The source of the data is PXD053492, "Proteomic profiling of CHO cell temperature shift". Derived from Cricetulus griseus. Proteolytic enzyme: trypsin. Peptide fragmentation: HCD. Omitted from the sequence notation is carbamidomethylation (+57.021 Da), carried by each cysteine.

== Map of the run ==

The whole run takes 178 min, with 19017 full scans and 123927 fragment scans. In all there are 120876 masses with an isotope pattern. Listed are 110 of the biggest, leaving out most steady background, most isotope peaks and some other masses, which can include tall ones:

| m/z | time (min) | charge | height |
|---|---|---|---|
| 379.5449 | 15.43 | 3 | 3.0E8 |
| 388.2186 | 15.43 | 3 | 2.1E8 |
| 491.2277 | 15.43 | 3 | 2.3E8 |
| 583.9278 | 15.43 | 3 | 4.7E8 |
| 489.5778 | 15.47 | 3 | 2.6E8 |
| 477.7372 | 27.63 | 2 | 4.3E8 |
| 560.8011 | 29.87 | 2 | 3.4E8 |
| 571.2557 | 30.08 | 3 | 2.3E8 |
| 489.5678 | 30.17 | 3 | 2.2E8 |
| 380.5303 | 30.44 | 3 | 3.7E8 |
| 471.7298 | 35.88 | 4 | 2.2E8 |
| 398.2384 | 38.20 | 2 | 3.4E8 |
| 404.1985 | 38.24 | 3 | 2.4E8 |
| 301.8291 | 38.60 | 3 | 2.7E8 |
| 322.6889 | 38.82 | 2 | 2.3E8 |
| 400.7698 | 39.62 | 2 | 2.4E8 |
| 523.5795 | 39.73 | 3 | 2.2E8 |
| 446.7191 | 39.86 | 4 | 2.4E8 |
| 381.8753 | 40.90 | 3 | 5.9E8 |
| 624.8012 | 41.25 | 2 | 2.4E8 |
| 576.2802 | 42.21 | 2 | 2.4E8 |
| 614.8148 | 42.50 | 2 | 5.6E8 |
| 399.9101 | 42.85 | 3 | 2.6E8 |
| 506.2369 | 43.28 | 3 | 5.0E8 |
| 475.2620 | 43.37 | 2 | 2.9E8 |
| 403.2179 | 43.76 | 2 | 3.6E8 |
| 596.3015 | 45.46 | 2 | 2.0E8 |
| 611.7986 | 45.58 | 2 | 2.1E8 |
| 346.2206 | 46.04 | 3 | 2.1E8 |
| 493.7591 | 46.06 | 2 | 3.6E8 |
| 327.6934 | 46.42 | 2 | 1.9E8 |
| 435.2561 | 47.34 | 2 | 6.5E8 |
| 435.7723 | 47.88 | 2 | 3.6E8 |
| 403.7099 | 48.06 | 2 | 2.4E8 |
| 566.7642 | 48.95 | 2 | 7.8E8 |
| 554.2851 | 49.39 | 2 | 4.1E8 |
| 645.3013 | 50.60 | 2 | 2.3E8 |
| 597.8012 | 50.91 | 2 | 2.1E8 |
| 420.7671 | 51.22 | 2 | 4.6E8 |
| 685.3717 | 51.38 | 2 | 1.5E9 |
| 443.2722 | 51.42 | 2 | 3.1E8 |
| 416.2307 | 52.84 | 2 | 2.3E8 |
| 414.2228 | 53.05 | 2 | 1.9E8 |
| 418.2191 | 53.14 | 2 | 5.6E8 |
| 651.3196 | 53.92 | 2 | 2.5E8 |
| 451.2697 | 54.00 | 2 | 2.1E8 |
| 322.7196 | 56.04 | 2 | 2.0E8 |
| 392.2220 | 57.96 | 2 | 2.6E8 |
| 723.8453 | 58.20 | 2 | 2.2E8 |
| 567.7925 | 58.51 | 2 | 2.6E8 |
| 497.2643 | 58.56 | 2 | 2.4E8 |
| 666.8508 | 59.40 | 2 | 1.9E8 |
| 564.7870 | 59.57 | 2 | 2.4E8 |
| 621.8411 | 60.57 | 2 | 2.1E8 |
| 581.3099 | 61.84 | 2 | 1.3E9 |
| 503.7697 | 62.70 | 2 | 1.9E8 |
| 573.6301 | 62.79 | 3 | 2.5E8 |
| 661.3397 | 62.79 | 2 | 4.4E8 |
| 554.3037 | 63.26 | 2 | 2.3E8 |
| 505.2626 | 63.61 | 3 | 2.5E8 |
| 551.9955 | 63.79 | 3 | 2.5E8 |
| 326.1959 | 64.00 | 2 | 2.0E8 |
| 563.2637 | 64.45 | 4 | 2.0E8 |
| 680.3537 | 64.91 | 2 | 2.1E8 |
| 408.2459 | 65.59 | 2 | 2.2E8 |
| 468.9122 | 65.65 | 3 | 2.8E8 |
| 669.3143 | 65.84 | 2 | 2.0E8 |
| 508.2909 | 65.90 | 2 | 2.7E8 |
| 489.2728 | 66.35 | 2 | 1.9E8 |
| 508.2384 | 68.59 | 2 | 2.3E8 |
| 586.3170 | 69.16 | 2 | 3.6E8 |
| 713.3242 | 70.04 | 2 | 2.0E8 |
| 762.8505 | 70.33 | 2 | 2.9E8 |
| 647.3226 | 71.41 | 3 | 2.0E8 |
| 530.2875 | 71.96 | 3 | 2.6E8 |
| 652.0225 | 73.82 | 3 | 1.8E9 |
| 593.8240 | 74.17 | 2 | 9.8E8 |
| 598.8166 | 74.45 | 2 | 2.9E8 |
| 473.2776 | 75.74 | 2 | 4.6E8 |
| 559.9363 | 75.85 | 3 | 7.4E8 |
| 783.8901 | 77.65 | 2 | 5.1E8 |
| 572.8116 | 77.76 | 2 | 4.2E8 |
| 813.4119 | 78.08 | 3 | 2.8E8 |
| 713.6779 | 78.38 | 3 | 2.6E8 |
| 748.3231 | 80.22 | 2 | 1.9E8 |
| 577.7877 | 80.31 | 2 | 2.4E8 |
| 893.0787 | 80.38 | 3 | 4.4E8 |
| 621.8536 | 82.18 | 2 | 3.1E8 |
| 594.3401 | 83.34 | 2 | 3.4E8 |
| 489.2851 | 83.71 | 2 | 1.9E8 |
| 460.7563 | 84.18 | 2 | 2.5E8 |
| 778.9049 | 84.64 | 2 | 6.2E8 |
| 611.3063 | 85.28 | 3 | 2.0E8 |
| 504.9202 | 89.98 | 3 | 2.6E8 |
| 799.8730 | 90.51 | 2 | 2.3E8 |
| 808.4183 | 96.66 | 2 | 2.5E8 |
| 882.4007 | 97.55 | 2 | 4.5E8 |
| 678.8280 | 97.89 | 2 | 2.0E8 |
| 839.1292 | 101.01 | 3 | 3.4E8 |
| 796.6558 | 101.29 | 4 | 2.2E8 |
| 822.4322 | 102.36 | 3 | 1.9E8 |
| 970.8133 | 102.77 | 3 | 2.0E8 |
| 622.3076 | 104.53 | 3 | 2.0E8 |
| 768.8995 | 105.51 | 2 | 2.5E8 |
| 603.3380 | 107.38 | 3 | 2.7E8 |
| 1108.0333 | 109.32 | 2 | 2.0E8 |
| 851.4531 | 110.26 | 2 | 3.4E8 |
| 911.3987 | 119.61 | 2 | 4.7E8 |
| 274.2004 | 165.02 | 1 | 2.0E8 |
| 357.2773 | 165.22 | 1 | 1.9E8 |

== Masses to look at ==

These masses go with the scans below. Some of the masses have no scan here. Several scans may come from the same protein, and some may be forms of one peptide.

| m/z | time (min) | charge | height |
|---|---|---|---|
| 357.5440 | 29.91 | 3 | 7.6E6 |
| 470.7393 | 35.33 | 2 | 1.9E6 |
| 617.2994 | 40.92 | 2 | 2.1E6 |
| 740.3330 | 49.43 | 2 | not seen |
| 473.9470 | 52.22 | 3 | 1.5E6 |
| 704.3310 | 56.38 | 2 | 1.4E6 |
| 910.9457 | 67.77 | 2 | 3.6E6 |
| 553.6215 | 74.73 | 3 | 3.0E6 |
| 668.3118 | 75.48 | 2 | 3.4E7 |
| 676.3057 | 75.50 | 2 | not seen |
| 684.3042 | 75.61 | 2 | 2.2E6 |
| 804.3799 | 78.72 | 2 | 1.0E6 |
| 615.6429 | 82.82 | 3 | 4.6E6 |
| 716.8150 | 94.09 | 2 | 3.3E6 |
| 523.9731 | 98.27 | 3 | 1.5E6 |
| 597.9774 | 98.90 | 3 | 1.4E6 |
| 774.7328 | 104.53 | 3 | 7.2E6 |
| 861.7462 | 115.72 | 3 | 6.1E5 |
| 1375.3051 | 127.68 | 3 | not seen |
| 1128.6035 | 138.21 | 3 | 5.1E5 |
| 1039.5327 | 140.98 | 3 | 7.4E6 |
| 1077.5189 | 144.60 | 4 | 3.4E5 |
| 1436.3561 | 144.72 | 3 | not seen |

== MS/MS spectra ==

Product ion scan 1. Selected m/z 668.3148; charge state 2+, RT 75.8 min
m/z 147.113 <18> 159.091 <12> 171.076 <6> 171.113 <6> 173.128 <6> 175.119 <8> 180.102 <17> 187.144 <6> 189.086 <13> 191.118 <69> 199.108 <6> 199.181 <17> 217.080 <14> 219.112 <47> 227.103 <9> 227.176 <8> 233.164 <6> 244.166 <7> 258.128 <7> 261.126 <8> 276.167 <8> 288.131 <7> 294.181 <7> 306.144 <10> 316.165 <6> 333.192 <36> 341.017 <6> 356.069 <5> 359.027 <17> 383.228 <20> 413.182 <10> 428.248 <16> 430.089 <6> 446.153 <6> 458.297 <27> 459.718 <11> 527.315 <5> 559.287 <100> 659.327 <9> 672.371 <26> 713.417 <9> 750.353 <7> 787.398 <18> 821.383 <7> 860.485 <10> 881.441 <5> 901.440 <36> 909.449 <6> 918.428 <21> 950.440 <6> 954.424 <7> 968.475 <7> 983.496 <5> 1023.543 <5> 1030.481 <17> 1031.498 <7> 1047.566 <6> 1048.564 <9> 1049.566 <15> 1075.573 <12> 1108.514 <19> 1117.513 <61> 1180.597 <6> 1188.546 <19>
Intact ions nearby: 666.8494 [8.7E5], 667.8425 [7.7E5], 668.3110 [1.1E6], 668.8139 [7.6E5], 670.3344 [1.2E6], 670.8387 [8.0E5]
Best hit: FASENDLPEWK 99%
From: Ran-specific GTPase-activating protein (H671_4g12087, A0A061I7C8)
Peak annotations: [(147.113, "y1 +K"), (333.192, "y2 +W"), (559.287, "y4 +PE"), (672.371, "y5 +L"), (787.398, "y6 +D"), (901.440, "y7 +N"), (1030.481, "y8 +E"), (1117.513, "y9 +S"), (1188.546, "y10 +A"), (219.112, "b2 +FA"), (306.144, "b3 +S"), (316.165, "y2-NH3"), (288.131, "b3-H2O"), (191.118, "a2"), (189.086, "internal-SE-CO"), (199.108, "internal-PE-CO"), (217.080, "internal-SE"), (227.103, "internal-PE"), (413.182, "internal-PEW"), (446.153, "internal-SEND"), (159.091, "imm W")]

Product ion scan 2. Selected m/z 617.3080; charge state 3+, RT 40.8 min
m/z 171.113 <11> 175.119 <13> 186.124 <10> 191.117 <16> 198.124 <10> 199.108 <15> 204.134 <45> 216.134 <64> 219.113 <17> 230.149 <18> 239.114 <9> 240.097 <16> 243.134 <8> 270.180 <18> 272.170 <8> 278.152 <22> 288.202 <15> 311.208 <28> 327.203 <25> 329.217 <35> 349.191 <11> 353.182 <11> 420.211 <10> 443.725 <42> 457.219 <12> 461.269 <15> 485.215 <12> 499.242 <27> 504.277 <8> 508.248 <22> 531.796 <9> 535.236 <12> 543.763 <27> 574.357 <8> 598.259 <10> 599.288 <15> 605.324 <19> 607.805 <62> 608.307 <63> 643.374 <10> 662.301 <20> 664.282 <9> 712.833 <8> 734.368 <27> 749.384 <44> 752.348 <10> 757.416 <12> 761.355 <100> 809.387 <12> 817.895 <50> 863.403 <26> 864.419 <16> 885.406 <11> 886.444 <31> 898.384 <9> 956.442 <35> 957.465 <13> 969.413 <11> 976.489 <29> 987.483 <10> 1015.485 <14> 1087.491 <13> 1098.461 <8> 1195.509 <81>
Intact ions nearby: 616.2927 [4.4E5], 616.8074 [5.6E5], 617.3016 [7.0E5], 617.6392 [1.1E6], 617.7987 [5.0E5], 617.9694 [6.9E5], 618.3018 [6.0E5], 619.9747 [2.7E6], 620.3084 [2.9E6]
Best hit: SKLPTKPEASFEDTDGK 99%
From: Liprin-beta-1 isoform X1 (Ppfibp1, A0A9J7H8G1)
Peak annotations: [(204.134, "y2 +GK"), (420.211, "y4 +TD"), (535.236, "y5 +D"), (664.282, "y6 +E"), (898.384, "y8 +SF"), (969.413, "y9 +A"), (485.215, "y9++"), (1098.461, "y10 +E"), (1195.509, "y11 +P"), (598.259, "y11++"), (662.301, "y12++ +K"), (712.833, "y13++ +T"), (761.355, "y14++ +P"), (817.895, "y15++ +L"), (216.134, "b2 +SK"), (329.217, "b3 +L"), (186.124, "y2-H2O"), (752.348, "y14-H2O++"), (809.387, "y15-NH3++"), (198.124, "b2-H2O"), (199.108, "b2-NH3"), (311.208, "b3-H2O"), (327.203, "internal-PTK")]
Probable second peptide in the scan: FAEHGETLAMK (2+), giving b2 219.113, y2 278.152, y3 349.191, y7 749.384, b8 885.406, y8 886.444, b9 956.442, y9 1015.485, b10 1087.491

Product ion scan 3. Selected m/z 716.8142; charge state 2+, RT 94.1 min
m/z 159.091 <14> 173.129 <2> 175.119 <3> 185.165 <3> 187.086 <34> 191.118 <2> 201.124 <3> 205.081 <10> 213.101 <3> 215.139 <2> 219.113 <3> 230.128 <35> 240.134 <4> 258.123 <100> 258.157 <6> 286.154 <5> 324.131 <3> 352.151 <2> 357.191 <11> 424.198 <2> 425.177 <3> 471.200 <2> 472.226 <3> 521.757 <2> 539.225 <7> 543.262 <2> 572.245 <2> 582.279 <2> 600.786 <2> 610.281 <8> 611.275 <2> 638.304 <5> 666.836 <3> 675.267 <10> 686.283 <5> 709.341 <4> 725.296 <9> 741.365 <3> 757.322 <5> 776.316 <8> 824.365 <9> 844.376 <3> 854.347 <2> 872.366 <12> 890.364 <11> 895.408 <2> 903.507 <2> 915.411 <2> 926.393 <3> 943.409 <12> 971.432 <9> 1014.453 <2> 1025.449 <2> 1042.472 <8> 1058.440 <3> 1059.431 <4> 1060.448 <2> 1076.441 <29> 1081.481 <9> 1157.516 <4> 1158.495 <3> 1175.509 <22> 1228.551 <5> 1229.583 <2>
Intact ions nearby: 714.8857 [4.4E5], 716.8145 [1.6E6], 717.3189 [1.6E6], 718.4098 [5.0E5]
Best hit: AWVWNTHADFAD 99%
From: Ran-specific GTPase-activating protein (H671_4g12087, A0A061I7C8)
Peak annotations: [(205.081, "y2 +AD"), (352.151, "y3 +F"), (675.267, "y6 +HAD"), (776.316, "y7 +T"), (890.364, "y8 +N"), (1076.441, "y9 +W"), (1175.509, "y10 +V"), (258.123, "b2 +AW"), (357.191, "b3 +V"), (895.408, "b7"), (1081.481, "b9 +AD"), (1228.551, "b10 +F"), (1058.440, "y9-H2O"), (230.128, "a2"), (191.118, "internal-FA-CO"), (219.113, "internal-FA"), (258.157, "internal-WV-CO"), (286.154, "internal-WV"), (324.131, "internal-HAD"), (425.177, "internal-THAD"), (471.200, "internal-HADF"), (159.091, "imm W")]

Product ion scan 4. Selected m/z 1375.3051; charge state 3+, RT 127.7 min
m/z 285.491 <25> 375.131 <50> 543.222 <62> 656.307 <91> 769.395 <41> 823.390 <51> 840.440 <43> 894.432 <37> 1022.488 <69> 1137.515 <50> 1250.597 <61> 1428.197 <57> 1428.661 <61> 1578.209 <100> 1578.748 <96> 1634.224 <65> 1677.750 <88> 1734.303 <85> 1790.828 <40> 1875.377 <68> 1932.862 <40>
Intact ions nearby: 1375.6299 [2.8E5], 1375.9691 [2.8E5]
Best hit: MQDPAILAQGQDGECEGLFHSSSISTLLDAQGFSDLER via the M+1 peak 90%
From: Liprin-beta-1 isoform X1 (Ppfibp1, A0A9J7H8G1)
Peak annotations: [(823.390, "y7"), (1022.488, "y9 +AQ"), (1137.515, "y10 +D"), (1250.597, "y11 +L"), (1578.209, "y29++"), (1677.750, "y31++ +AQ"), (1734.303, "y32++ +L"), (1790.828, "y33++ +I"), (375.131, "b3 +MQD"), (543.222, "b5 +PA"), (656.307, "b6 +I"), (769.395, "b7 +L")]

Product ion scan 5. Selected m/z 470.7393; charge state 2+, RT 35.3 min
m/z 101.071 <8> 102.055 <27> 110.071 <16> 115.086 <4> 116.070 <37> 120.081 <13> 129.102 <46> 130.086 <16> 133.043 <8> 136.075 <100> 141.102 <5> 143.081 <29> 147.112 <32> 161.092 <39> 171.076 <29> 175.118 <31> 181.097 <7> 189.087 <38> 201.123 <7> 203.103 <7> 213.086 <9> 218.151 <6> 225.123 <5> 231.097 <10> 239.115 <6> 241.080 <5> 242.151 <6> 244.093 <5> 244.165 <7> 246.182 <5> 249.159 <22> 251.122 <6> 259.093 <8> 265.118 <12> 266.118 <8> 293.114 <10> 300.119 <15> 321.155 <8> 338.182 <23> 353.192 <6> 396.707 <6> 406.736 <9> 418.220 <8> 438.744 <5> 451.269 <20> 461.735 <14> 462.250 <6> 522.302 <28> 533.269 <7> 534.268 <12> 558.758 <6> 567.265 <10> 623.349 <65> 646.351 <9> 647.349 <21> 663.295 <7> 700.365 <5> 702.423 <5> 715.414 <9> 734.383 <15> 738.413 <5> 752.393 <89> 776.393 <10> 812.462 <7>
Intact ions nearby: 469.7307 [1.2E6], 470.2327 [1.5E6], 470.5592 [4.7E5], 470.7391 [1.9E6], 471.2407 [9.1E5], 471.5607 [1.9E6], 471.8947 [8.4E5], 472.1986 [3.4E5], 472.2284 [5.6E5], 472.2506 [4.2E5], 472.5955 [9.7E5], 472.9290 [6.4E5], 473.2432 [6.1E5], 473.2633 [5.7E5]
Best hit: STETALYR 99%
From: peptidylprolyl isomerase (Fkbp8, G3H495)
Peak annotations: [(175.118, "y1 +R"), (338.182, "y2 +Y"), (451.269, "y3 +L"), (522.302, "y4 +A"), (623.349, "y5 +T"), (752.393, "y6 +E"), (189.087, "b2 +ST"), (321.155, "y2-NH3"), (734.383, "y6-H2O"), (418.220, "y7-H2O++"), (171.076, "b2-H2O"), (300.119, "b3-H2O"), (161.092, "a2"), (461.735, "prec-H2O++"), (203.103, "internal-TE-CO"), (213.086, "internal-TE-H2O"), (231.097, "internal-TE"), (102.055, "imm E"), (136.075, "imm Y")]

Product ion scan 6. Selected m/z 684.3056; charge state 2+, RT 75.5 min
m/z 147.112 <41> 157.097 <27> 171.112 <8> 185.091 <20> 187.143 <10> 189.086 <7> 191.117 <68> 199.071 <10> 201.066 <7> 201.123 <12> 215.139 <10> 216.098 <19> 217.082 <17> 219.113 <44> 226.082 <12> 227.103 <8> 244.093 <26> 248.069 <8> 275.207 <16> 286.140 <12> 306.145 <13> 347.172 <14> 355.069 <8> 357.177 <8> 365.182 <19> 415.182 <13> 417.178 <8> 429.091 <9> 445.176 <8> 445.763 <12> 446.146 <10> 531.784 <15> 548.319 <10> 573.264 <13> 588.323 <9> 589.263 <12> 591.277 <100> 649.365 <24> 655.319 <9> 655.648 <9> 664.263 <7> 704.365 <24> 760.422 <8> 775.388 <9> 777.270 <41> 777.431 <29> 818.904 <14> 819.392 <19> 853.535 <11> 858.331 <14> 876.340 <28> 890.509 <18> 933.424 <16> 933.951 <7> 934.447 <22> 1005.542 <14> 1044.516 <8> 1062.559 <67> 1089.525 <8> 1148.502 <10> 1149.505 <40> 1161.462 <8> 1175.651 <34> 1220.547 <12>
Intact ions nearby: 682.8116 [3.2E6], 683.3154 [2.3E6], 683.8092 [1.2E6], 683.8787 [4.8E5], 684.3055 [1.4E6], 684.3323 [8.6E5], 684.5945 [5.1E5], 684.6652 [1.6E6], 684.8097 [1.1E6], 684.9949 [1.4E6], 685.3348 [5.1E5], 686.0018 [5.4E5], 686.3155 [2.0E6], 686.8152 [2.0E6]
Relative to scan 1, this peptide measures about 31.98 Da heavier. Recurring here: scan 1's b2, b3 and y1. Shifted by that mass: scan 1's y2 to 365.182, y4 to 591.277, y5 to 704.365, y6 to 819.392, y7 to 933.424.
Best hit: FASENDLPEW[+31.9898]K 90%
From: Ran-specific GTPase-activating protein (H671_4g12087, A0A061I7C8)
Peak annotations: [(147.112, "y1 +K"), (365.182, "y2 +W[+31.9898]"), (591.277, "y4 +PE"), (704.365, "y5 +L"), (819.392, "y6 +D"), (933.424, "y7 +N"), (1149.505, "y9 +SE"), (1220.547, "y10 +A"), (219.113, "b2 +FA"), (306.145, "b3 +S"), (664.263, "b6 +END"), (347.172, "y2-H2O"), (573.264, "y4-H2O"), (417.178, "b4-H2O"), (191.117, "a2")]

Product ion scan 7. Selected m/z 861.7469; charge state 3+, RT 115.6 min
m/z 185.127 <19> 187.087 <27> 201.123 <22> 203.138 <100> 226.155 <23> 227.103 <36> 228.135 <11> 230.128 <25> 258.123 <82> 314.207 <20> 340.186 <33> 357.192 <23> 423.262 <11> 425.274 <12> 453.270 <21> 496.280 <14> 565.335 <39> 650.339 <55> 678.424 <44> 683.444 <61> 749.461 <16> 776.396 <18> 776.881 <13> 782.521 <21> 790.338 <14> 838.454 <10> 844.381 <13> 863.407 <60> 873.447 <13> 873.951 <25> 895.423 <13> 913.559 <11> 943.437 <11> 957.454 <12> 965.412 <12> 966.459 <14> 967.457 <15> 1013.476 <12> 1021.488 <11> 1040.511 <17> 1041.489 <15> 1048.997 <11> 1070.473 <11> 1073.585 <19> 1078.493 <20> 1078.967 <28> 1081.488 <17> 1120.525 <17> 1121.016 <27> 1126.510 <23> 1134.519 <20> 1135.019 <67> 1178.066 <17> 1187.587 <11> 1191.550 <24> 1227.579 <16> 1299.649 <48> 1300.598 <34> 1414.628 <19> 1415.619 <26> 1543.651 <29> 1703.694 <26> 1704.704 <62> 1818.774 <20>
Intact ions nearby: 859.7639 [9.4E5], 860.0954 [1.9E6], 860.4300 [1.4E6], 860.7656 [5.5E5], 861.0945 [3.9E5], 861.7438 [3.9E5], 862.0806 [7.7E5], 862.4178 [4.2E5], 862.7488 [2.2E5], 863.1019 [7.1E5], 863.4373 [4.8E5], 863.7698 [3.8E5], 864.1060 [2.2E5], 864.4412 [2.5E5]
Compared with scan 3, this peptide measures about 1150.61 Da heavier. Recurring here: that scan's b2, b3, b7 and b9.
Best hit: AWVWNTHADFADECPKPELLAI 90%
From: Ran-specific GTPase-activating protein (H671_4g12087, A0A061I7C8)
Peak annotations: [(203.138, "y2 +AI"), (258.123, "b2 +AW"), (357.192, "b3 +V"), (895.423, "b7"), (966.459, "b8 +A"), (1081.488, "b9 +D"), (1414.628, "b12 +FAD"), (1543.651, "b13 +E"), (1703.694, "b14 +C"), (1134.519, "b19++"), (185.127, "y2-H2O"), (230.128, "a2"), (340.186, "internal-PEL"), (453.270, "internal-PELL"), (565.335, "internal-PKPEL"), (678.424, "internal-PKPELL"), (967.457, "b8 isotope")]

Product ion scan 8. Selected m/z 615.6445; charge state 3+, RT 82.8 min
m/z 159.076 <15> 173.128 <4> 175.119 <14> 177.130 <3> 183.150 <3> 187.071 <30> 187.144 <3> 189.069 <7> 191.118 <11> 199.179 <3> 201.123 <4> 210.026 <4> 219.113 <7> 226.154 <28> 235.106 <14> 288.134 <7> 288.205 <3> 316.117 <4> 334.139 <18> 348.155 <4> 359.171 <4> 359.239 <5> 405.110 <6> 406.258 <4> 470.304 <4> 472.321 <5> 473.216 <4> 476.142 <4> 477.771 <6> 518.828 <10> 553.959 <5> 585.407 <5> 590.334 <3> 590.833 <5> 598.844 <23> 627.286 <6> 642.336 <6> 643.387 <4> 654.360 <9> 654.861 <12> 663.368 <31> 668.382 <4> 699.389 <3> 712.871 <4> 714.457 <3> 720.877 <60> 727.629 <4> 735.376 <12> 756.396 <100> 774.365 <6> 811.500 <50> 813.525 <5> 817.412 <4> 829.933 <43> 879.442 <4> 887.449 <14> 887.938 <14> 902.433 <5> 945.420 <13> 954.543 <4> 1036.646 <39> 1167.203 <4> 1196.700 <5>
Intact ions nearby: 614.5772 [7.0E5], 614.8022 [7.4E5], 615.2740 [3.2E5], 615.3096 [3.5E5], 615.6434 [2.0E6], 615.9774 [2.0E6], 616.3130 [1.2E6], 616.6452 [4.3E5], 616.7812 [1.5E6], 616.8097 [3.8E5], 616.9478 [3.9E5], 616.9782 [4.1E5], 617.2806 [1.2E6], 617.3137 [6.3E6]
Best hit: ADFADECPKPELLAIR 99%
From: Ran-specific GTPase-activating protein (H671_4g12087, A0A061I7C8)
Peak annotations: [(175.119, "y1 +R"), (288.205, "y2 +I"), (359.239, "y3 +A"), (472.321, "y4 +L"), (585.407, "y5 +L"), (714.457, "y6 +E"), (811.500, "y7 +P"), (406.258, "y7++"), (470.304, "y8++ +K"), (1036.646, "y9 +P"), (518.828, "y9++"), (1196.700, "y10 +C"), (598.844, "y10++"), (663.368, "y11++ +E"), (720.877, "y12++ +D"), (756.396, "y13++ +A"), (829.933, "y14++ +F"), (887.449, "y15++ +D"), (187.071, "b2 +AD"), (334.139, "b3 +F"), (590.334, "y10-NH3++"), (654.360, "y11-H2O++"), (654.861, "y11-NH3++"), (159.076, "a2"), (191.118, "internal-FA-CO"), (219.113, "internal-FA"), (226.154, "internal-PK"), (405.110, "internal-DEC"), (476.142, "internal-ADEC")]

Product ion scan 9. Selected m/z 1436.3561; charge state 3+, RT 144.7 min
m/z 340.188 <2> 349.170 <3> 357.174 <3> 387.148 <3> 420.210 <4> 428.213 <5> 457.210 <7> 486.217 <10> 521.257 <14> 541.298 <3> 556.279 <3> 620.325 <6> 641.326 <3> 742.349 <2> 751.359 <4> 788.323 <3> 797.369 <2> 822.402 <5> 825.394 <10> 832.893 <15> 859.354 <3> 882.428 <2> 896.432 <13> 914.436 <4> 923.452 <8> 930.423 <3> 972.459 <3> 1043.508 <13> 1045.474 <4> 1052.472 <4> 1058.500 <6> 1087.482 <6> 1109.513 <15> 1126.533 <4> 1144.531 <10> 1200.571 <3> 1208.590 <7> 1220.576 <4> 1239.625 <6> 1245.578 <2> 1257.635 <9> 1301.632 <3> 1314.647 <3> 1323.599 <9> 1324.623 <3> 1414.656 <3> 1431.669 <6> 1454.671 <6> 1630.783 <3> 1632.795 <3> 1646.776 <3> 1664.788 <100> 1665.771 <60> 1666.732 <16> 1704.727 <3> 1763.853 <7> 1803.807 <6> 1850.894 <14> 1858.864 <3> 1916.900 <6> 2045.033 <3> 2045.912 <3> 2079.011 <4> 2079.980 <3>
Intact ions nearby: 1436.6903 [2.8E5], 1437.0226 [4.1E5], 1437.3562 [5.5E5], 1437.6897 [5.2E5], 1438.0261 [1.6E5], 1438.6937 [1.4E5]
Best hit: VQEEPELAFTLGDCDVIQALDLSVPLMDVGETAMVTADSK 99%
From: peptidylprolyl isomerase (Fkbp8, G3H495)
Peak annotations: [(349.170, "y3 +DSK"), (420.210, "y4 +A"), (521.257, "y5 +T"), (620.325, "y6 +V"), (751.359, "y7 +M"), (822.402, "y8 +A"), (923.452, "y9 +T"), (1052.472, "y10 +E"), (1109.513, "y11 +G"), (1208.590, "y12 +V"), (1323.599, "y13 +D"), (1454.671, "y14 +M"), (1664.788, "y16 +PL"), (832.893, "y16++"), (1763.853, "y17 +V"), (882.428, "y17++"), (1850.894, "y18 +S"), (2079.011, "y20 +DL"), (1632.795, "y31++"), (357.174, "b3 +VQE"), (486.217, "b4 +E"), (825.394, "b7 +PEL"), (896.432, "b8 +A"), (1043.508, "b9 +F"), (1144.531, "b10 +T"), (1257.635, "b11 +L"), (1314.647, "b12 +G"), (1704.727, "b15 +DCD"), (1803.807, "b16 +V"), (1916.900, "b17 +I"), (1646.776, "y16-H2O"), (1126.533, "b10-H2O"), (1239.625, "b11-H2O"), (340.188, "internal-PEL"), (387.148, "internal-QEE"), (428.213, "internal-QALD"), (457.210, "internal-PLMD"), (556.279, "internal-PLMDV")]

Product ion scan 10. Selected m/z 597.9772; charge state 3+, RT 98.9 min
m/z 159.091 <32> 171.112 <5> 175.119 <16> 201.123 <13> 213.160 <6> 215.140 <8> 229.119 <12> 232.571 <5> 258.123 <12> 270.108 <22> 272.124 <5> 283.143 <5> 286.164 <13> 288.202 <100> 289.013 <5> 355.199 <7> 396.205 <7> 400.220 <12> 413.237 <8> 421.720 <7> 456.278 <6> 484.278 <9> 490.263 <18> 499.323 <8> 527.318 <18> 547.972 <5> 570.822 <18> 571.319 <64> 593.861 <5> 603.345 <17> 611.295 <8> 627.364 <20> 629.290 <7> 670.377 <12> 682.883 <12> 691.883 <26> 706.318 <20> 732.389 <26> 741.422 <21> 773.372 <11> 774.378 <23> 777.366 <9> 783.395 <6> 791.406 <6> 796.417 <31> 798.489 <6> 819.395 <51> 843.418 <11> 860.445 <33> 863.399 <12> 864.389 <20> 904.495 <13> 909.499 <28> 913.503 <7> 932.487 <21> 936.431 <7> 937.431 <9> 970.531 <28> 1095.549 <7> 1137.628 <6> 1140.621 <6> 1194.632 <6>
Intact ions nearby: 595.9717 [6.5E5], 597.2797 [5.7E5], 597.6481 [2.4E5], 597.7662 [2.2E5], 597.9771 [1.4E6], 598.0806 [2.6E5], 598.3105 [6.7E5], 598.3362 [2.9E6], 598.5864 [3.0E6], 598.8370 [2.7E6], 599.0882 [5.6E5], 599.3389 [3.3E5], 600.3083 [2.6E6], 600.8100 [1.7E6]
Best hit: FRDTEGLIQEISDLR 99%
From: Liprin-beta-1 isoform X1 (Ppfibp1, A0A9J7H8G1)
Peak annotations: [(175.119, "y1 +R"), (288.202, "y2 +L"), (490.263, "y4 +SD"), (603.345, "y5 +I"), (732.389, "y6 +E"), (860.445, "y7 +Q"), (706.318, "b6"), (819.395, "b7 +L"), (932.487, "b8 +I"), (843.418, "y7-NH3"), (421.720, "y7-H2O++"), (286.164, "b2-H2O"), (791.406, "a7"), (413.237, "internal-EGLI"), (484.278, "internal-LIQE")]
Probable second peptide in the scan: AKDIVPGDIVEIAVGDKVPADIR (4+), giving b5 527.318, y5 571.319, b8 796.417, b9 909.499, y8 913.503, y9 970.531

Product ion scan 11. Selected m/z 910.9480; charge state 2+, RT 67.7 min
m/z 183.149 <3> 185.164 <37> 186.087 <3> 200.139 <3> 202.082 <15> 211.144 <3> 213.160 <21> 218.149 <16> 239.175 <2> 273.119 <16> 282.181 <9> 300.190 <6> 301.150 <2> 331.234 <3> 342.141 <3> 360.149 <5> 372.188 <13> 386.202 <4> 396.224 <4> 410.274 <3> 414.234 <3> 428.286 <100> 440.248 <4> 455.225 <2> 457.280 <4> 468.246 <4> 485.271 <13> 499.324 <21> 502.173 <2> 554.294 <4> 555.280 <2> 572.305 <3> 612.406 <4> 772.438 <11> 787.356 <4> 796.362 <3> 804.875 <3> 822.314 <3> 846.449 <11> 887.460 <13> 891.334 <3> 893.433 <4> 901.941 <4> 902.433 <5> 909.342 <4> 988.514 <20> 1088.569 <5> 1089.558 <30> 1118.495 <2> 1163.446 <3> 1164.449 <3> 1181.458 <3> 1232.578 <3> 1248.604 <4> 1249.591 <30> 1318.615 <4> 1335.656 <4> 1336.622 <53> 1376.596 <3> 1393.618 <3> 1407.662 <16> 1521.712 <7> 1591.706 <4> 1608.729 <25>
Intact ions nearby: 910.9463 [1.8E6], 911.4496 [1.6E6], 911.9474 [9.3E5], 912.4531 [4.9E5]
Best hit: IVSNASCTTDCLAPLAK 99%
From: glyceraldehyde-3-phosphate dehydrogenase (phosphorylating) (I79_016405, G3HZA8)
Peak annotations: [(218.149, "y2 +AK"), (331.234, "y3 +L"), (428.286, "y4 +P"), (499.324, "y5 +A"), (612.406, "y6 +L"), (772.438, "y7 +C"), (887.460, "y8 +D"), (988.514, "y9 +T"), (1089.558, "y10 +T"), (1249.591, "y11 +C"), (1336.622, "y12 +S"), (1407.662, "y13 +A"), (1521.712, "y14 +N"), (1608.729, "y15 +S"), (804.875, "y15++"), (213.160, "b2 +IV"), (300.190, "b3 +S"), (414.234, "b4 +N"), (485.271, "b5 +A"), (572.305, "b6 +S"), (1393.618, "b13"), (200.139, "y2-H2O"), (410.274, "y4-H2O"), (1318.615, "y12-H2O"), (1591.706, "y15-NH3"), (796.362, "y15-NH3++"), (282.181, "b3-H2O"), (396.224, "b4-H2O"), (468.246, "b5-NH3"), (554.294, "b6-H2O"), (555.280, "b6-NH3"), (1376.596, "b13-NH3"), (185.164, "a2"), (457.280, "a5"), (901.941, "prec-H2O++"), (902.433, "prec-NH3++"), (183.149, "internal-PL-CO"), (186.087, "internal-NA"), (202.082, "internal-SN"), (211.144, "internal-PL"), (273.119, "internal-SNA"), (301.150, "internal-VSN"), (360.149, "internal-SNAS"), (372.188, "internal-VSNA")]

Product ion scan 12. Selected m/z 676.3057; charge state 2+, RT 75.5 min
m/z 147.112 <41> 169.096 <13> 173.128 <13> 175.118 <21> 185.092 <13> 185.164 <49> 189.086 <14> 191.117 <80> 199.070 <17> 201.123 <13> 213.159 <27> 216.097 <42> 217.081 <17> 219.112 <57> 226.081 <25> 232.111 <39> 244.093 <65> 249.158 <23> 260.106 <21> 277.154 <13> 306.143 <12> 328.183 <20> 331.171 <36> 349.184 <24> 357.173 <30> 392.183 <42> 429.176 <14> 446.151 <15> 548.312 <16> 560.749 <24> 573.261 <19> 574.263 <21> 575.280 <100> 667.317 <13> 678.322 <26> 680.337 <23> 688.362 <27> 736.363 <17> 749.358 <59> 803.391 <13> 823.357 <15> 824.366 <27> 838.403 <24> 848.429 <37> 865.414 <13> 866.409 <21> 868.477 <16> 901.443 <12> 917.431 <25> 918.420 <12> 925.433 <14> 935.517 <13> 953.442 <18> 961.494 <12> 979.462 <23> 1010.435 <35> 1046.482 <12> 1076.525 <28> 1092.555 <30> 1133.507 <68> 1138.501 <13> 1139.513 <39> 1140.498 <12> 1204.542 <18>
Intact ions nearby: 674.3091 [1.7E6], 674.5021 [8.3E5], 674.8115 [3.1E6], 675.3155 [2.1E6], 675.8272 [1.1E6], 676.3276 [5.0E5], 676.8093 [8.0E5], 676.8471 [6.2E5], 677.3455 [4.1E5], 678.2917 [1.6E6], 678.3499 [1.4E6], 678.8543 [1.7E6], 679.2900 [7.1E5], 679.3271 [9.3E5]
Relative to scan 1, this peptide measures about 15.98 Da heavier. The peaks in common include scan 1's b2, b3 and y1. Moved by the same mass: that scan's y4 to 575.280, y5 to 688.362, y6 to 803.391, y7 to 917.431, y8 to 1046.482.
Best hit: FASENDLPEW[+15.9949]K 75%
From: Ran-specific GTPase-activating protein (H671_4g12087, A0A061I7C8), if the peptide is right
Peak annotations: [(147.112, "y1 +K"), (349.184, "y2 +W[+15.9949]"), (575.280, "y4 +PE"), (688.362, "y5 +L"), (803.391, "y6 +D"), (917.431, "y7 +N"), (1046.482, "y8 +E"), (1133.507, "y9 +S"), (1204.542, "y10 +A"), (219.112, "b2 +FA"), (306.143, "b3 +S"), (191.117, "a2"), (429.176, "internal-PEW[+15.9949]"), (446.151, "internal-SEND")]

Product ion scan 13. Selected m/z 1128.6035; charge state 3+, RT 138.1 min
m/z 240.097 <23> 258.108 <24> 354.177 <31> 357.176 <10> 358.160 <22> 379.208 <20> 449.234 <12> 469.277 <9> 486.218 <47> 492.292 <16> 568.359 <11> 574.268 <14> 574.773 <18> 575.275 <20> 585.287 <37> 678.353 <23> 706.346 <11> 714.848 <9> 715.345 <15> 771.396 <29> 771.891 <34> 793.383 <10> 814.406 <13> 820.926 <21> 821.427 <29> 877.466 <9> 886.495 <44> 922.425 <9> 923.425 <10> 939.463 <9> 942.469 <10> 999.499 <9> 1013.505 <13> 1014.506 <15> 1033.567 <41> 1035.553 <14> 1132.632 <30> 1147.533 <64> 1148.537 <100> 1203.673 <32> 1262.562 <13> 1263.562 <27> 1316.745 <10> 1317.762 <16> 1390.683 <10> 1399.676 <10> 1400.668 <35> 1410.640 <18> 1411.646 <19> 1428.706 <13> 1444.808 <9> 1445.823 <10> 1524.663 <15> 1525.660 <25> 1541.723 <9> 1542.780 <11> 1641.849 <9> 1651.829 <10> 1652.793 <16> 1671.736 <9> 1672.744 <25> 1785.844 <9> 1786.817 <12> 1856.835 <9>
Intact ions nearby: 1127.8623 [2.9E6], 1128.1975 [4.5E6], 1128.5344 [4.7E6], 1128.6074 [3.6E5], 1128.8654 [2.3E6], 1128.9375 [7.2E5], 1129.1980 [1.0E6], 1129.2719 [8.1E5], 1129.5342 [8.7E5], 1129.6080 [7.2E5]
Best hit: AIGNIVTGTDEQTQIVIDAGALAVFPNLLTNSK 90%
From: Importin subunit alpha (Kpna2, G3HCT1)
Peak annotations: [(449.234, "y4"), (886.495, "y8"), (1033.567, "y9 +F"), (1132.632, "y10 +V"), (1203.673, "y11 +A"), (1316.745, "y12 +L"), (1444.808, "y14 +GA"), (469.277, "b5"), (1428.706, "b14"), (1411.646, "b14-NH3"), (1445.823, "y14 isotope")]
Probable second peptide in the scan: DIEQVPQQPTYVQALFDFDPQEDGELGFR (3+), giving b3 358.160, y3 379.208, b4 486.218, y4 492.292, b5 585.287, y6 678.353, y7 793.383, y8 922.425, y10 1147.533, y11 1262.562, y13 1524.663

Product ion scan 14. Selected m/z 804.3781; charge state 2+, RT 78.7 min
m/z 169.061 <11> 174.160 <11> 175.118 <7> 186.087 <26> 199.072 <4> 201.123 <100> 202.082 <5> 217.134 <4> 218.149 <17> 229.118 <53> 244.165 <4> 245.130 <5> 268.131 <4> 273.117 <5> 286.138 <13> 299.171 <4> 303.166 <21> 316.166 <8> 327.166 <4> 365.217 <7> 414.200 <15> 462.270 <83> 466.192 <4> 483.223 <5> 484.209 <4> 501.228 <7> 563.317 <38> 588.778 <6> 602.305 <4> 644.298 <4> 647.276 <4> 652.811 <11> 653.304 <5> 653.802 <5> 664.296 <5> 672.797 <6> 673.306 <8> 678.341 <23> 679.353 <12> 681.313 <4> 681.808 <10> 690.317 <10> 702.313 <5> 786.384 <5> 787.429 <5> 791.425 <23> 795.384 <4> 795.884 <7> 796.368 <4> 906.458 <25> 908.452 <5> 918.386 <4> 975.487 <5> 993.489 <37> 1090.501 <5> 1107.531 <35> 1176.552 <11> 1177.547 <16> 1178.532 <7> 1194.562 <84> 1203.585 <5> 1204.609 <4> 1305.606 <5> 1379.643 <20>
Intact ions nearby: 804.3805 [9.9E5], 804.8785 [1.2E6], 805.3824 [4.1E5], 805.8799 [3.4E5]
Best hit: DLGQSNSDLDTPFAK 99%
From: Liprin-beta-1 isoform X1 (Ppfibp1, A0A9J7H8G1)
Peak annotations: [(218.149, "y2 +AK"), (365.217, "y3 +F"), (462.270, "y4 +P"), (563.317, "y5 +T"), (678.341, "y6 +D"), (791.425, "y7 +L"), (906.458, "y8 +D"), (993.489, "y9 +S"), (1107.531, "y10 +N"), (1194.562, "y11 +S"), (1379.643, "y13 +GQ"), (690.317, "y13++"), (229.118, "b2 +DL"), (286.138, "b3 +G"), (414.200, "b4 +Q"), (501.228, "b5 +S"), (702.313, "b7 +NS"), (975.487, "y9-H2O"), (1090.501, "y10-NH3"), (1176.552, "y11-H2O"), (1177.547, "y11-NH3"), (588.778, "y11-H2O++"), (1305.606, "y12-NH3"), (652.811, "y12-H2O++"), (653.304, "y12-NH3++"), (681.313, "y13-H2O++"), (681.808, "y13-NH3++"), (268.131, "b3-H2O"), (483.223, "b5-H2O"), (484.209, "b5-NH3"), (201.123, "a2"), (795.384, "prec-H2O++"), (186.087, "internal-GQ"), (202.082, "internal-SN"), (273.117, "internal-GQS"), (299.171, "internal-LGQ"), (316.166, "internal-PFA"), (653.802, "y12-NH3++ isotope"), (795.884, "prec-H2O++ isotope")]

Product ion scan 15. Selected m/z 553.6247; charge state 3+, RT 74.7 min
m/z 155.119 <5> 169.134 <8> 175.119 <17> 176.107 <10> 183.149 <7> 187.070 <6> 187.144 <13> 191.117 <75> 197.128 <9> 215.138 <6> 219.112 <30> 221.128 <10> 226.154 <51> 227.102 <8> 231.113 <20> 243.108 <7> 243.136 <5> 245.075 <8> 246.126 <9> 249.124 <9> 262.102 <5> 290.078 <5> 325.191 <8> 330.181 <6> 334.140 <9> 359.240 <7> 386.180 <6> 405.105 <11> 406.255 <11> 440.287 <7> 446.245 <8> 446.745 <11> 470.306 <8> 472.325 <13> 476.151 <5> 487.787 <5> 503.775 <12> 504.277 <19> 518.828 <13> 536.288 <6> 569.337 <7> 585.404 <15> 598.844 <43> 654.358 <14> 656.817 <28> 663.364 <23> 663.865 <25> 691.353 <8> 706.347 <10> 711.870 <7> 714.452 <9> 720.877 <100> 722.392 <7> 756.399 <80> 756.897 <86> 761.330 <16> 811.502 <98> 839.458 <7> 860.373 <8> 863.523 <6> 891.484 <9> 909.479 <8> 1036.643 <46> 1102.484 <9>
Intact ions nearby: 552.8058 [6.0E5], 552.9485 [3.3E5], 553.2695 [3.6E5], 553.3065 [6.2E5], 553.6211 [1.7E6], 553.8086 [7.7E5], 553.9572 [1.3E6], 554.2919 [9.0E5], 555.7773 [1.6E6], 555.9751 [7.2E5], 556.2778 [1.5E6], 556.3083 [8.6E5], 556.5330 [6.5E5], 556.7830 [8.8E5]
Compared with scan 8, this peptide measures about 186.06 Da lighter. The peaks in common include that scan's y7++, y8++, y9, y9++, y10++, y11++, y12++ and y13++.
Best hit: FADECPKPELLAIR 99%
From: Ran-specific GTPase-activating protein (H671_4g12087, A0A061I7C8)
Peak annotations: [(175.119, "y1 +R"), (359.240, "y3 +AI"), (472.325, "y4 +L"), (585.404, "y5 +L"), (714.452, "y6 +E"), (811.502, "y7 +P"), (406.255, "y7++"), (470.306, "y8++ +K"), (1036.643, "y9 +P"), (518.828, "y9++"), (598.844, "y10++ +C"), (663.364, "y11++ +E"), (720.877, "y12++ +D"), (756.399, "y13++ +A"), (219.112, "b2 +FA"), (334.140, "b3 +D"), (654.358, "y11-H2O++"), (711.870, "y12-H2O++"), (191.117, "a2"), (187.070, "internal-AD"), (226.154, "internal-PK"), (227.102, "internal-PE"), (245.075, "internal-DE"), (290.078, "internal-EC"), (405.105, "internal-DEC"), (663.865, "y11++ isotope"), (756.897, "y13++ isotope")]

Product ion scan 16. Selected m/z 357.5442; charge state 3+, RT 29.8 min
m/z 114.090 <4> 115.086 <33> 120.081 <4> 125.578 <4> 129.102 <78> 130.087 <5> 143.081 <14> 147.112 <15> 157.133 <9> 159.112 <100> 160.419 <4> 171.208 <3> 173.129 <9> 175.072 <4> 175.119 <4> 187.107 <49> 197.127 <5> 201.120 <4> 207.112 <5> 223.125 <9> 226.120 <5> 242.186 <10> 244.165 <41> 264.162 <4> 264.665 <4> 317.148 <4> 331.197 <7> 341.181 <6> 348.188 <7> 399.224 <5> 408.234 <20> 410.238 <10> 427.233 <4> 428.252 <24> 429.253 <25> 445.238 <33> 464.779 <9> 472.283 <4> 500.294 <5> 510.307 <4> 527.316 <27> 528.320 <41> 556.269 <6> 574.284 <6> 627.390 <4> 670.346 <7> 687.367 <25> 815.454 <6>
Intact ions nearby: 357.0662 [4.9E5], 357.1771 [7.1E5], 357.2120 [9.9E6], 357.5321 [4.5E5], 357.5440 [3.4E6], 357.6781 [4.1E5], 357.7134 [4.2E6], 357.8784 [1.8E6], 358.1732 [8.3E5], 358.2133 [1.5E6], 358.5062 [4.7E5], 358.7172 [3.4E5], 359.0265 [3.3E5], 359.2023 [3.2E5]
Best hit: AALKLEPSNK 99%
From: peptidylprolyl isomerase (Fkbp8, G3H495)
Peak annotations: [(147.112, "y1 +K"), (348.188, "y3 +SN"), (445.238, "y4 +P"), (223.125, "y4++"), (574.284, "y5 +E"), (687.367, "y6 +L"), (815.454, "y7 +K"), (408.234, "y7++"), (464.779, "y8++ +L"), (500.294, "y9++ +A"), (143.081, "b2 +AA"), (129.102, "y1-H2O"), (130.087, "y1-NH3"), (427.233, "y4-H2O"), (556.269, "y5-H2O"), (670.346, "y6-NH3"), (399.224, "y7-H2O++"), (115.086, "a2")]

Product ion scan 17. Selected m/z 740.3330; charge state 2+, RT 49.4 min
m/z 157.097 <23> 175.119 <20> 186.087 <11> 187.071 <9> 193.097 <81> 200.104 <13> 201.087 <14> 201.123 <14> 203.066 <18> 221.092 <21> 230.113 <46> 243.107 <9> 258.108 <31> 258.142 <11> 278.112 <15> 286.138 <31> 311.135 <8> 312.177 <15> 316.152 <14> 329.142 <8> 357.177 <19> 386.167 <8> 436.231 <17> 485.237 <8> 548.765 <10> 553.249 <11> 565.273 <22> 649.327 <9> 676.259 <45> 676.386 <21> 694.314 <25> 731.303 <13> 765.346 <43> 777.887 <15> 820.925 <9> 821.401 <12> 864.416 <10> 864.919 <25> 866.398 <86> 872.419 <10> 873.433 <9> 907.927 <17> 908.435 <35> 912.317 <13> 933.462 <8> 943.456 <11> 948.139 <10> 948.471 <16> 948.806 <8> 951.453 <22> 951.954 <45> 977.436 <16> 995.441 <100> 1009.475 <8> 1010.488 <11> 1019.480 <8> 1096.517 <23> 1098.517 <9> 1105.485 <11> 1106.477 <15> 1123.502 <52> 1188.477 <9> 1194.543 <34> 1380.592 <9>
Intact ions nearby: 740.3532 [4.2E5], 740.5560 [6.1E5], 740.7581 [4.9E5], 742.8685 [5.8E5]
Best hit: VGEAQETAEEFNR 99%
From: Cyclin-D1-binding protein 1 (Ccndbp1, G3H0W0)
Peak annotations: [(175.119, "y1 +R"), (436.231, "y3 +FN"), (565.273, "y4 +E"), (694.314, "y5 +E"), (765.346, "y6 +A"), (866.398, "y7 +T"), (995.441, "y8 +E"), (1123.502, "y9 +Q"), (1194.543, "y10 +A"), (1380.592, "y12 +GE"), (157.097, "b2 +VG"), (286.138, "b3 +E"), (357.177, "b4 +A"), (485.237, "b5 +Q"), (977.436, "y8-H2O"), (1105.485, "y9-H2O"), (1106.477, "y9-NH3"), (553.249, "y9-H2O++"), (258.142, "a3"), (187.071, "internal-GE"), (200.104, "internal-AQ"), (201.087, "internal-EA"), (230.113, "internal-QE-CO"), (258.108, "internal-QE"), (386.167, "internal-GEAQ")]

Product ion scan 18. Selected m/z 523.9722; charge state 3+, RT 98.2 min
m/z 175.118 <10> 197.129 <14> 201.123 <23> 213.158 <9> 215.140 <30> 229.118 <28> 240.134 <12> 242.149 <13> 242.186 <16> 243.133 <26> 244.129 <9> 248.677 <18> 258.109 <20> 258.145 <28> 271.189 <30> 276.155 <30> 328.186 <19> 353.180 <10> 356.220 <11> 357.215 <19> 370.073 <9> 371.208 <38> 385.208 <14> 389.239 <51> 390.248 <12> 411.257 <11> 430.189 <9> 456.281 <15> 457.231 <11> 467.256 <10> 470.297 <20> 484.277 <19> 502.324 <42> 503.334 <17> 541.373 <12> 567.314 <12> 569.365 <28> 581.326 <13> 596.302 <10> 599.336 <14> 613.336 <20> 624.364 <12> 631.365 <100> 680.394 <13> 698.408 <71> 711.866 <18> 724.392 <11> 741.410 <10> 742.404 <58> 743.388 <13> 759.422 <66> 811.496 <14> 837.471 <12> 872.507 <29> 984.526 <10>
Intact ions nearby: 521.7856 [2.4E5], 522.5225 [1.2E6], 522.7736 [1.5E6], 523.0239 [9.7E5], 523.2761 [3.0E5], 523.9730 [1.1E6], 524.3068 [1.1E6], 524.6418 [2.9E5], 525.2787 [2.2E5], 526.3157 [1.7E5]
Best hit: LKDLVELQEILEK 99%
From: Fanconi anemia group D2 protein isoform X1 (Fancd2, A0A9J7GFM5)
Peak annotations: [(276.155, "y2 +EK"), (389.239, "y3 +L"), (502.324, "y4 +I"), (631.365, "y5 +E"), (759.422, "y6 +Q"), (872.507, "y7 +L"), (242.186, "b2 +LK"), (357.215, "b3 +D"), (470.297, "b4 +L"), (569.365, "b5 +V"), (698.408, "b6 +E"), (811.496, "b7 +L"), (258.145, "y2-H2O"), (741.410, "y6-H2O"), (742.404, "y6-NH3"), (371.208, "y6-H2O++"), (984.526, "y8-NH3"), (680.394, "b6-H2O"), (541.373, "a5"), (201.123, "internal-DL-CO"), (213.158, "internal-LV"), (215.140, "internal-EL-CO"), (229.118, "internal-DL"), (242.149, "internal-LQ"), (243.133, "internal-EL"), (244.129, "internal-KD"), (258.109, "internal-QE"), (328.186, "internal-DLV"), (356.220, "internal-EIL"), (456.281, "internal-KDLV"), (457.231, "internal-DLVE"), (484.277, "internal-LQEI")]

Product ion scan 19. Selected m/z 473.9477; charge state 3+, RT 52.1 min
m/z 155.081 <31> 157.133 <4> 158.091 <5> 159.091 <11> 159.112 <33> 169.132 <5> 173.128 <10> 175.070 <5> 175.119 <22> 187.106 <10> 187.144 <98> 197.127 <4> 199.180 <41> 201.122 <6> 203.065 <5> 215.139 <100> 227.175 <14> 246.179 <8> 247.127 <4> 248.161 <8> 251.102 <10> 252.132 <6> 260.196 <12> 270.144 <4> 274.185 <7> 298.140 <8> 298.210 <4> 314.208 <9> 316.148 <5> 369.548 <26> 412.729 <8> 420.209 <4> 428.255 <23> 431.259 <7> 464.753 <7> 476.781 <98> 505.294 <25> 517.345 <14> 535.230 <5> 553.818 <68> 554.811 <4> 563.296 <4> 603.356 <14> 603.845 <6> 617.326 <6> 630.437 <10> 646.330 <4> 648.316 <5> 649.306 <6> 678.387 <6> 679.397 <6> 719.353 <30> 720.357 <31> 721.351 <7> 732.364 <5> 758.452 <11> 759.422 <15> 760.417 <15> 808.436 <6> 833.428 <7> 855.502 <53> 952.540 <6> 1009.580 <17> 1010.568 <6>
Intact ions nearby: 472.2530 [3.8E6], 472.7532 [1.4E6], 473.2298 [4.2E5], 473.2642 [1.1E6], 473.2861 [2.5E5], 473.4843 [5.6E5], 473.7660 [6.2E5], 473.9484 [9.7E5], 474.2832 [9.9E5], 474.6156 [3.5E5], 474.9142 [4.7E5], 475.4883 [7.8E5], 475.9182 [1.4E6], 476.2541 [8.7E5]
Best hit: TLVPGPPGSTRPLK 99%
From: peptidylprolyl isomerase (Fkbp8, G3H495)
Peak annotations: [(260.196, "y2 +LK"), (758.452, "y7"), (855.502, "y8 +P"), (428.255, "y8++"), (476.781, "y9++ +P"), (1009.580, "y10 +G"), (505.294, "y10++"), (553.818, "y11++ +P"), (369.548, "y11+++"), (603.356, "y12++ +V"), (215.139, "b2 +TL"), (314.208, "b3 +V"), (197.127, "b2-H2O"), (187.144, "a2"), (155.081, "internal-PG"), (252.132, "internal-PGP")]

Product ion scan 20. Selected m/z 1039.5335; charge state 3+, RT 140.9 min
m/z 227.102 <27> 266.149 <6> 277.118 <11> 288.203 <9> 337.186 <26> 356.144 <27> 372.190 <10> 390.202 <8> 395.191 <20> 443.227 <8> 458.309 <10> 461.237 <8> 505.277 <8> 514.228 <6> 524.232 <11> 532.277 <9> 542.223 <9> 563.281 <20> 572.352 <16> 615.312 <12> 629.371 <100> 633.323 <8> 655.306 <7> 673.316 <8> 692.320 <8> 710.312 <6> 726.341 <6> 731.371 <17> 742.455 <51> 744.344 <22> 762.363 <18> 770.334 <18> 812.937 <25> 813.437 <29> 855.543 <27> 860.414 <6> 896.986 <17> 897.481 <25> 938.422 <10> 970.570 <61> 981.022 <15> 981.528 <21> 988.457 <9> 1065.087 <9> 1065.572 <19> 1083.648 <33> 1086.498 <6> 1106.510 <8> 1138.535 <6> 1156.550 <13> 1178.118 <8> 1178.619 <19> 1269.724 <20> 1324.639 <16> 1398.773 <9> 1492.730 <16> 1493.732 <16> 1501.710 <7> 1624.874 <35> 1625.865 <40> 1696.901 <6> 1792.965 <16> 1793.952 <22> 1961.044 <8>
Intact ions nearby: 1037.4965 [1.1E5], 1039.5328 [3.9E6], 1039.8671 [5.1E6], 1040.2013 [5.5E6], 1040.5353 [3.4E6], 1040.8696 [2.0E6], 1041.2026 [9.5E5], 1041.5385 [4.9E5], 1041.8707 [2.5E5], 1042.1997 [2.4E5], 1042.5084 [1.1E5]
Best hit: EFLAATEPEPAPAPAPEEWLDILGNGLLR 99%
From: peptidylprolyl isomerase (Fkbp8, G3H495)
Peak annotations: [(288.203, "y2 +LR"), (458.309, "y4 +GL"), (572.352, "y5 +N"), (629.371, "y6 +G"), (742.455, "y7 +L"), (855.543, "y8 +I"), (970.570, "y9 +D"), (1083.648, "y10 +L"), (1269.724, "y11 +W"), (1398.773, "y12 +E"), (1624.874, "y14 +PE"), (812.937, "y14++"), (1792.965, "y16 +PA"), (896.986, "y16++"), (1961.044, "y18 +PA"), (981.022, "y18++"), (1065.087, "y20++ +PA"), (1178.118, "y22++ +PE"), (277.118, "b2 +EF"), (390.202, "b3 +L"), (461.237, "b4 +A"), (532.277, "b5 +A"), (633.323, "b6 +T"), (762.363, "b7 +E"), (988.457, "b9 +PE"), (1156.550, "b11 +PA"), (1324.639, "b13 +PA"), (1492.730, "b15 +PA"), (372.190, "b3-H2O"), (443.227, "b4-H2O"), (615.312, "b6-H2O"), (744.344, "b7-H2O"), (1138.535, "b11-H2O"), (227.102, "internal-EP"), (266.149, "internal-PAP"), (337.186, "internal-PAPA"), (356.144, "internal-EPE"), (395.191, "internal-PEPA"), (505.277, "internal-PAPAPA"), (524.232, "internal-PAPEE"), (542.223, "internal-PEEW"), (563.281, "internal-PEPAPA"), (655.306, "internal-PEEWL"), (710.312, "internal-PAPEEW"), (770.334, "internal-PEEWLD"), (813.437, "y14++ isotope"), (897.481, "y16++ isotope"), (981.528, "y18++ isotope"), (1178.619, "y22++ isotope"), (1493.732, "b15 isotope"), (1625.865, "y14 isotope")]

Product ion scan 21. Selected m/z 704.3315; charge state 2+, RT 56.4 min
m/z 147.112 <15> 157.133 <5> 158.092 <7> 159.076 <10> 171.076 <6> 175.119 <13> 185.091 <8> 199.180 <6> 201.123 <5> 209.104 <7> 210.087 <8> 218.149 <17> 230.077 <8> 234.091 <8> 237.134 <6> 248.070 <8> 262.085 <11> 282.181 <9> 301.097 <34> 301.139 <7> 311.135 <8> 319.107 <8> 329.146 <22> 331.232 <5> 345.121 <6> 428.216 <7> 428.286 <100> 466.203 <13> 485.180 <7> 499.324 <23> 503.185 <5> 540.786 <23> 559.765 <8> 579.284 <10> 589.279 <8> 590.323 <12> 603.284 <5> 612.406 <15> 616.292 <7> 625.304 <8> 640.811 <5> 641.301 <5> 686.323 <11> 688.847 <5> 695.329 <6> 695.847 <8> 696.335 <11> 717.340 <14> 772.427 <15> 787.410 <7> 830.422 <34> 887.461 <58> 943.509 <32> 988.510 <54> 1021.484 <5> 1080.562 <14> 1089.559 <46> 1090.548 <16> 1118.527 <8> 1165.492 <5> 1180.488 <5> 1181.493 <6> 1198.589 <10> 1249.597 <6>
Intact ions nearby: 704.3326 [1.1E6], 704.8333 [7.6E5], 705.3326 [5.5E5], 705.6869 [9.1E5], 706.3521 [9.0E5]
Relative to scan 11, the neutral mass is about 413.23 Da lighter. The peaks in common include scan 11's y3, y4, y5, y6, y8, y9, y10 and y11. Shifted by that mass: that scan's b6 to 159.076 (b2 here).
Best hit: ASCTTDCLAPLAK 99%
From: glyceraldehyde-3-phosphate dehydrogenase (phosphorylating) (I79_016405, G3HZA8)
Peak annotations: [(147.112, "y1 +K"), (218.149, "y2 +A"), (331.232, "y3 +L"), (428.286, "y4 +P"), (499.324, "y5 +A"), (612.406, "y6 +L"), (887.461, "y8 +DC"), (988.510, "y9 +T"), (1089.559, "y10 +T"), (1249.597, "y11 +C"), (625.304, "y11++"), (159.076, "b2 +AS"), (319.107, "b3 +C"), (201.123, "y2-NH3"), (616.292, "y11-H2O++"), (301.097, "b3-H2O"), (503.185, "b5-H2O"), (695.329, "prec-H2O++"), (234.091, "internal-CT-CO"), (248.070, "internal-SC"), (262.085, "internal-CT"), (282.181, "internal-LAP")]

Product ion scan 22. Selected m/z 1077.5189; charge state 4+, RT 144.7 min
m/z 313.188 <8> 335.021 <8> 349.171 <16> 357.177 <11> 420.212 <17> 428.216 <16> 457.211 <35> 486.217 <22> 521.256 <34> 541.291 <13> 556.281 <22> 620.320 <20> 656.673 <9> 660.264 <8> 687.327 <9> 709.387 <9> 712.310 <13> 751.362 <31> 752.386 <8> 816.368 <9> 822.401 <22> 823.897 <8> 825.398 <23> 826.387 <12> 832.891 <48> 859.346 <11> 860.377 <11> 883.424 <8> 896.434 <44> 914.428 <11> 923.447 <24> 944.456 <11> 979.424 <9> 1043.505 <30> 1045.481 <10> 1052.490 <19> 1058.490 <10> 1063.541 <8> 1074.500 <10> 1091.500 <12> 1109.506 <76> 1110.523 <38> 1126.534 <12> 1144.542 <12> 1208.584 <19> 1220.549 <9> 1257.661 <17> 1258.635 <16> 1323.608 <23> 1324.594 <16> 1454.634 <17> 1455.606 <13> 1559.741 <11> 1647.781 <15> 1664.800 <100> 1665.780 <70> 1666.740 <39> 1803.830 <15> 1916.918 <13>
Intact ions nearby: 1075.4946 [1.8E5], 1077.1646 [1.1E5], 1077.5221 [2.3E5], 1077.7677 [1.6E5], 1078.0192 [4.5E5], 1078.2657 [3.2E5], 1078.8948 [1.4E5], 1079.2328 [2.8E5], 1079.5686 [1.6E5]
The same neutral mass as scan 9, in a different charge state and at about the same time. The peaks in common include scan 9's y8, y9, y10, y11, y12, y13, y16 and y16++.
Best hit: VQEEPELAFTLGDCDVIQALDLSVPLMDVGETAMVTADSK 99%
From: peptidylprolyl isomerase (Fkbp8, G3H495)
Peak annotations: [(349.171, "y3 +DSK"), (420.212, "y4 +A"), (521.256, "y5 +T"), (620.320, "y6 +V"), (751.362, "y7 +M"), (822.401, "y8 +A"), (923.447, "y9 +T"), (1052.490, "y10 +E"), (1109.506, "y11 +G"), (1208.584, "y12 +V"), (1323.608, "y13 +D"), (1454.634, "y14 +M"), (1664.800, "y16 +PL"), (832.891, "y16++"), (357.177, "b3 +VQE"), (486.217, "b4 +E"), (712.310, "b6 +PE"), (825.398, "b7 +L"), (896.434, "b8 +A"), (1043.505, "b9 +F"), (1144.542, "b10 +T"), (1803.830, "b16"), (1916.918, "b17 +I"), (1091.500, "y11-H2O"), (1647.781, "y16-NH3"), (823.897, "y16-H2O++"), (1126.534, "b10-H2O"), (313.188, "internal-IQA"), (428.216, "internal-QALD"), (457.211, "internal-PLMD"), (556.281, "internal-PLMDV")]

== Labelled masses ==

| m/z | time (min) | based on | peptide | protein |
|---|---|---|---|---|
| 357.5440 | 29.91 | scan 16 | AALKLEPSNK | Fkbp8 |
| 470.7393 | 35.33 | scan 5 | STETALYR | Fkbp8 |
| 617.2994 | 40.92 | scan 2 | SKLPTKPEASFEDTDGK | Ppfibp1 |
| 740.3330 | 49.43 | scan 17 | VGEAQETAEEFNR | Ccndbp1 |
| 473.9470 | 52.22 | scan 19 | TLVPGPPGSTRPLK | Fkbp8 |
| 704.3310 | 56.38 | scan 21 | ASCTTDCLAPLAK | glyceraldehyde-3-phosphate dehydrogenase (phosphorylating) (G3HZA8) |
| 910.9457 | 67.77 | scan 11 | IVSNASCTTDCLAPLAK | glyceraldehyde-3-phosphate dehydrogenase (phosphorylating) (G3HZA8) |
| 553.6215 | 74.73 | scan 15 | FADECPKPELLAIR | Ran-specific GTPase-activating protein (A0A061I7C8) |
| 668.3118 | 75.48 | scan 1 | FASENDLPEWK | Ran-specific GTPase-activating protein (A0A061I7C8) |
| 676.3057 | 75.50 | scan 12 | FASENDLPEW[+15.9949]K (uncertain) | Ran-specific GTPase-activating protein (A0A061I7C8), if the peptide is right |
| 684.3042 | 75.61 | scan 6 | FASENDLPEW[+31.9898]K | Ran-specific GTPase-activating protein (A0A061I7C8) |
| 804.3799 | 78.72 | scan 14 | DLGQSNSDLDTPFAK | Ppfibp1 |
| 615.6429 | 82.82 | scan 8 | ADFADECPKPELLAIR | Ran-specific GTPase-activating protein (A0A061I7C8) |
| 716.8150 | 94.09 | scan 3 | AWVWNTHADFAD | Ran-specific GTPase-activating protein (A0A061I7C8) |
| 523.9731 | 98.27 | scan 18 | LKDLVELQEILEK | Fancd2 |
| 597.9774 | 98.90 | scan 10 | FRDTEGLIQEISDLR | Ppfibp1 |
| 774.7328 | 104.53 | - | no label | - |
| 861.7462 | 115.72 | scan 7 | AWVWNTHADFADECPKPELLAI | Ran-specific GTPase-activating protein (A0A061I7C8) |
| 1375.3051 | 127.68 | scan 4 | MQDPAILAQGQDGECEGLFHSSSISTLLDAQGFSDLER via the M+1 peak | Ppfibp1 |
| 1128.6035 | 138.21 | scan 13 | AIGNIVTGTDEQTQIVIDAGALAVFPNLLTNSK | Kpna2 |
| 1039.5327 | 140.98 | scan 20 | EFLAATEPEPAPAPAPEEWLDILGNGLLR | Fkbp8 |
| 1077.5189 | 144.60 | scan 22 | VQEEPELAFTLGDCDVIQALDLSVPLMDVGETAMVTADSK | Fkbp8 |
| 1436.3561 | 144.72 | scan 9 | VQEEPELAFTLGDCDVIQALDLSVPLMDVGETAMVTADSK | Fkbp8 |

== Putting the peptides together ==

- Scans 1, 3, 6, 7, 8 and 15: 5 peptides of Ran-specific GTPase-activating protein (H671_4g12087, A0A061I7C8). These scans cover residues 76-86 and 137-159 of its 221 residues. Scan 12 may belong here too.
- Scans 2, 4, 10 and 14: 4 peptides of Liprin-beta-1 isoform X1 (Ppfibp1, A0A9J7H8G1). These scans cover residues 197-211, 319-356, 400-416 and 618-632 of its 997 residues.
- Scans 5, 9, 16, 19, 20 and 22: 5 peptides of peptidylprolyl isomerase (Fkbp8, G3H495). These scans cover residues 67-95, 98-111, 129-168, 324-333 and 351-358 of its 405 residues.
- Scans 11 and 21: 2 peptides of glyceraldehyde-3-phosphate dehydrogenase (phosphorylating) (I79_016405, G3HZA8). These scans cover residues 17-33 of its 206 residues.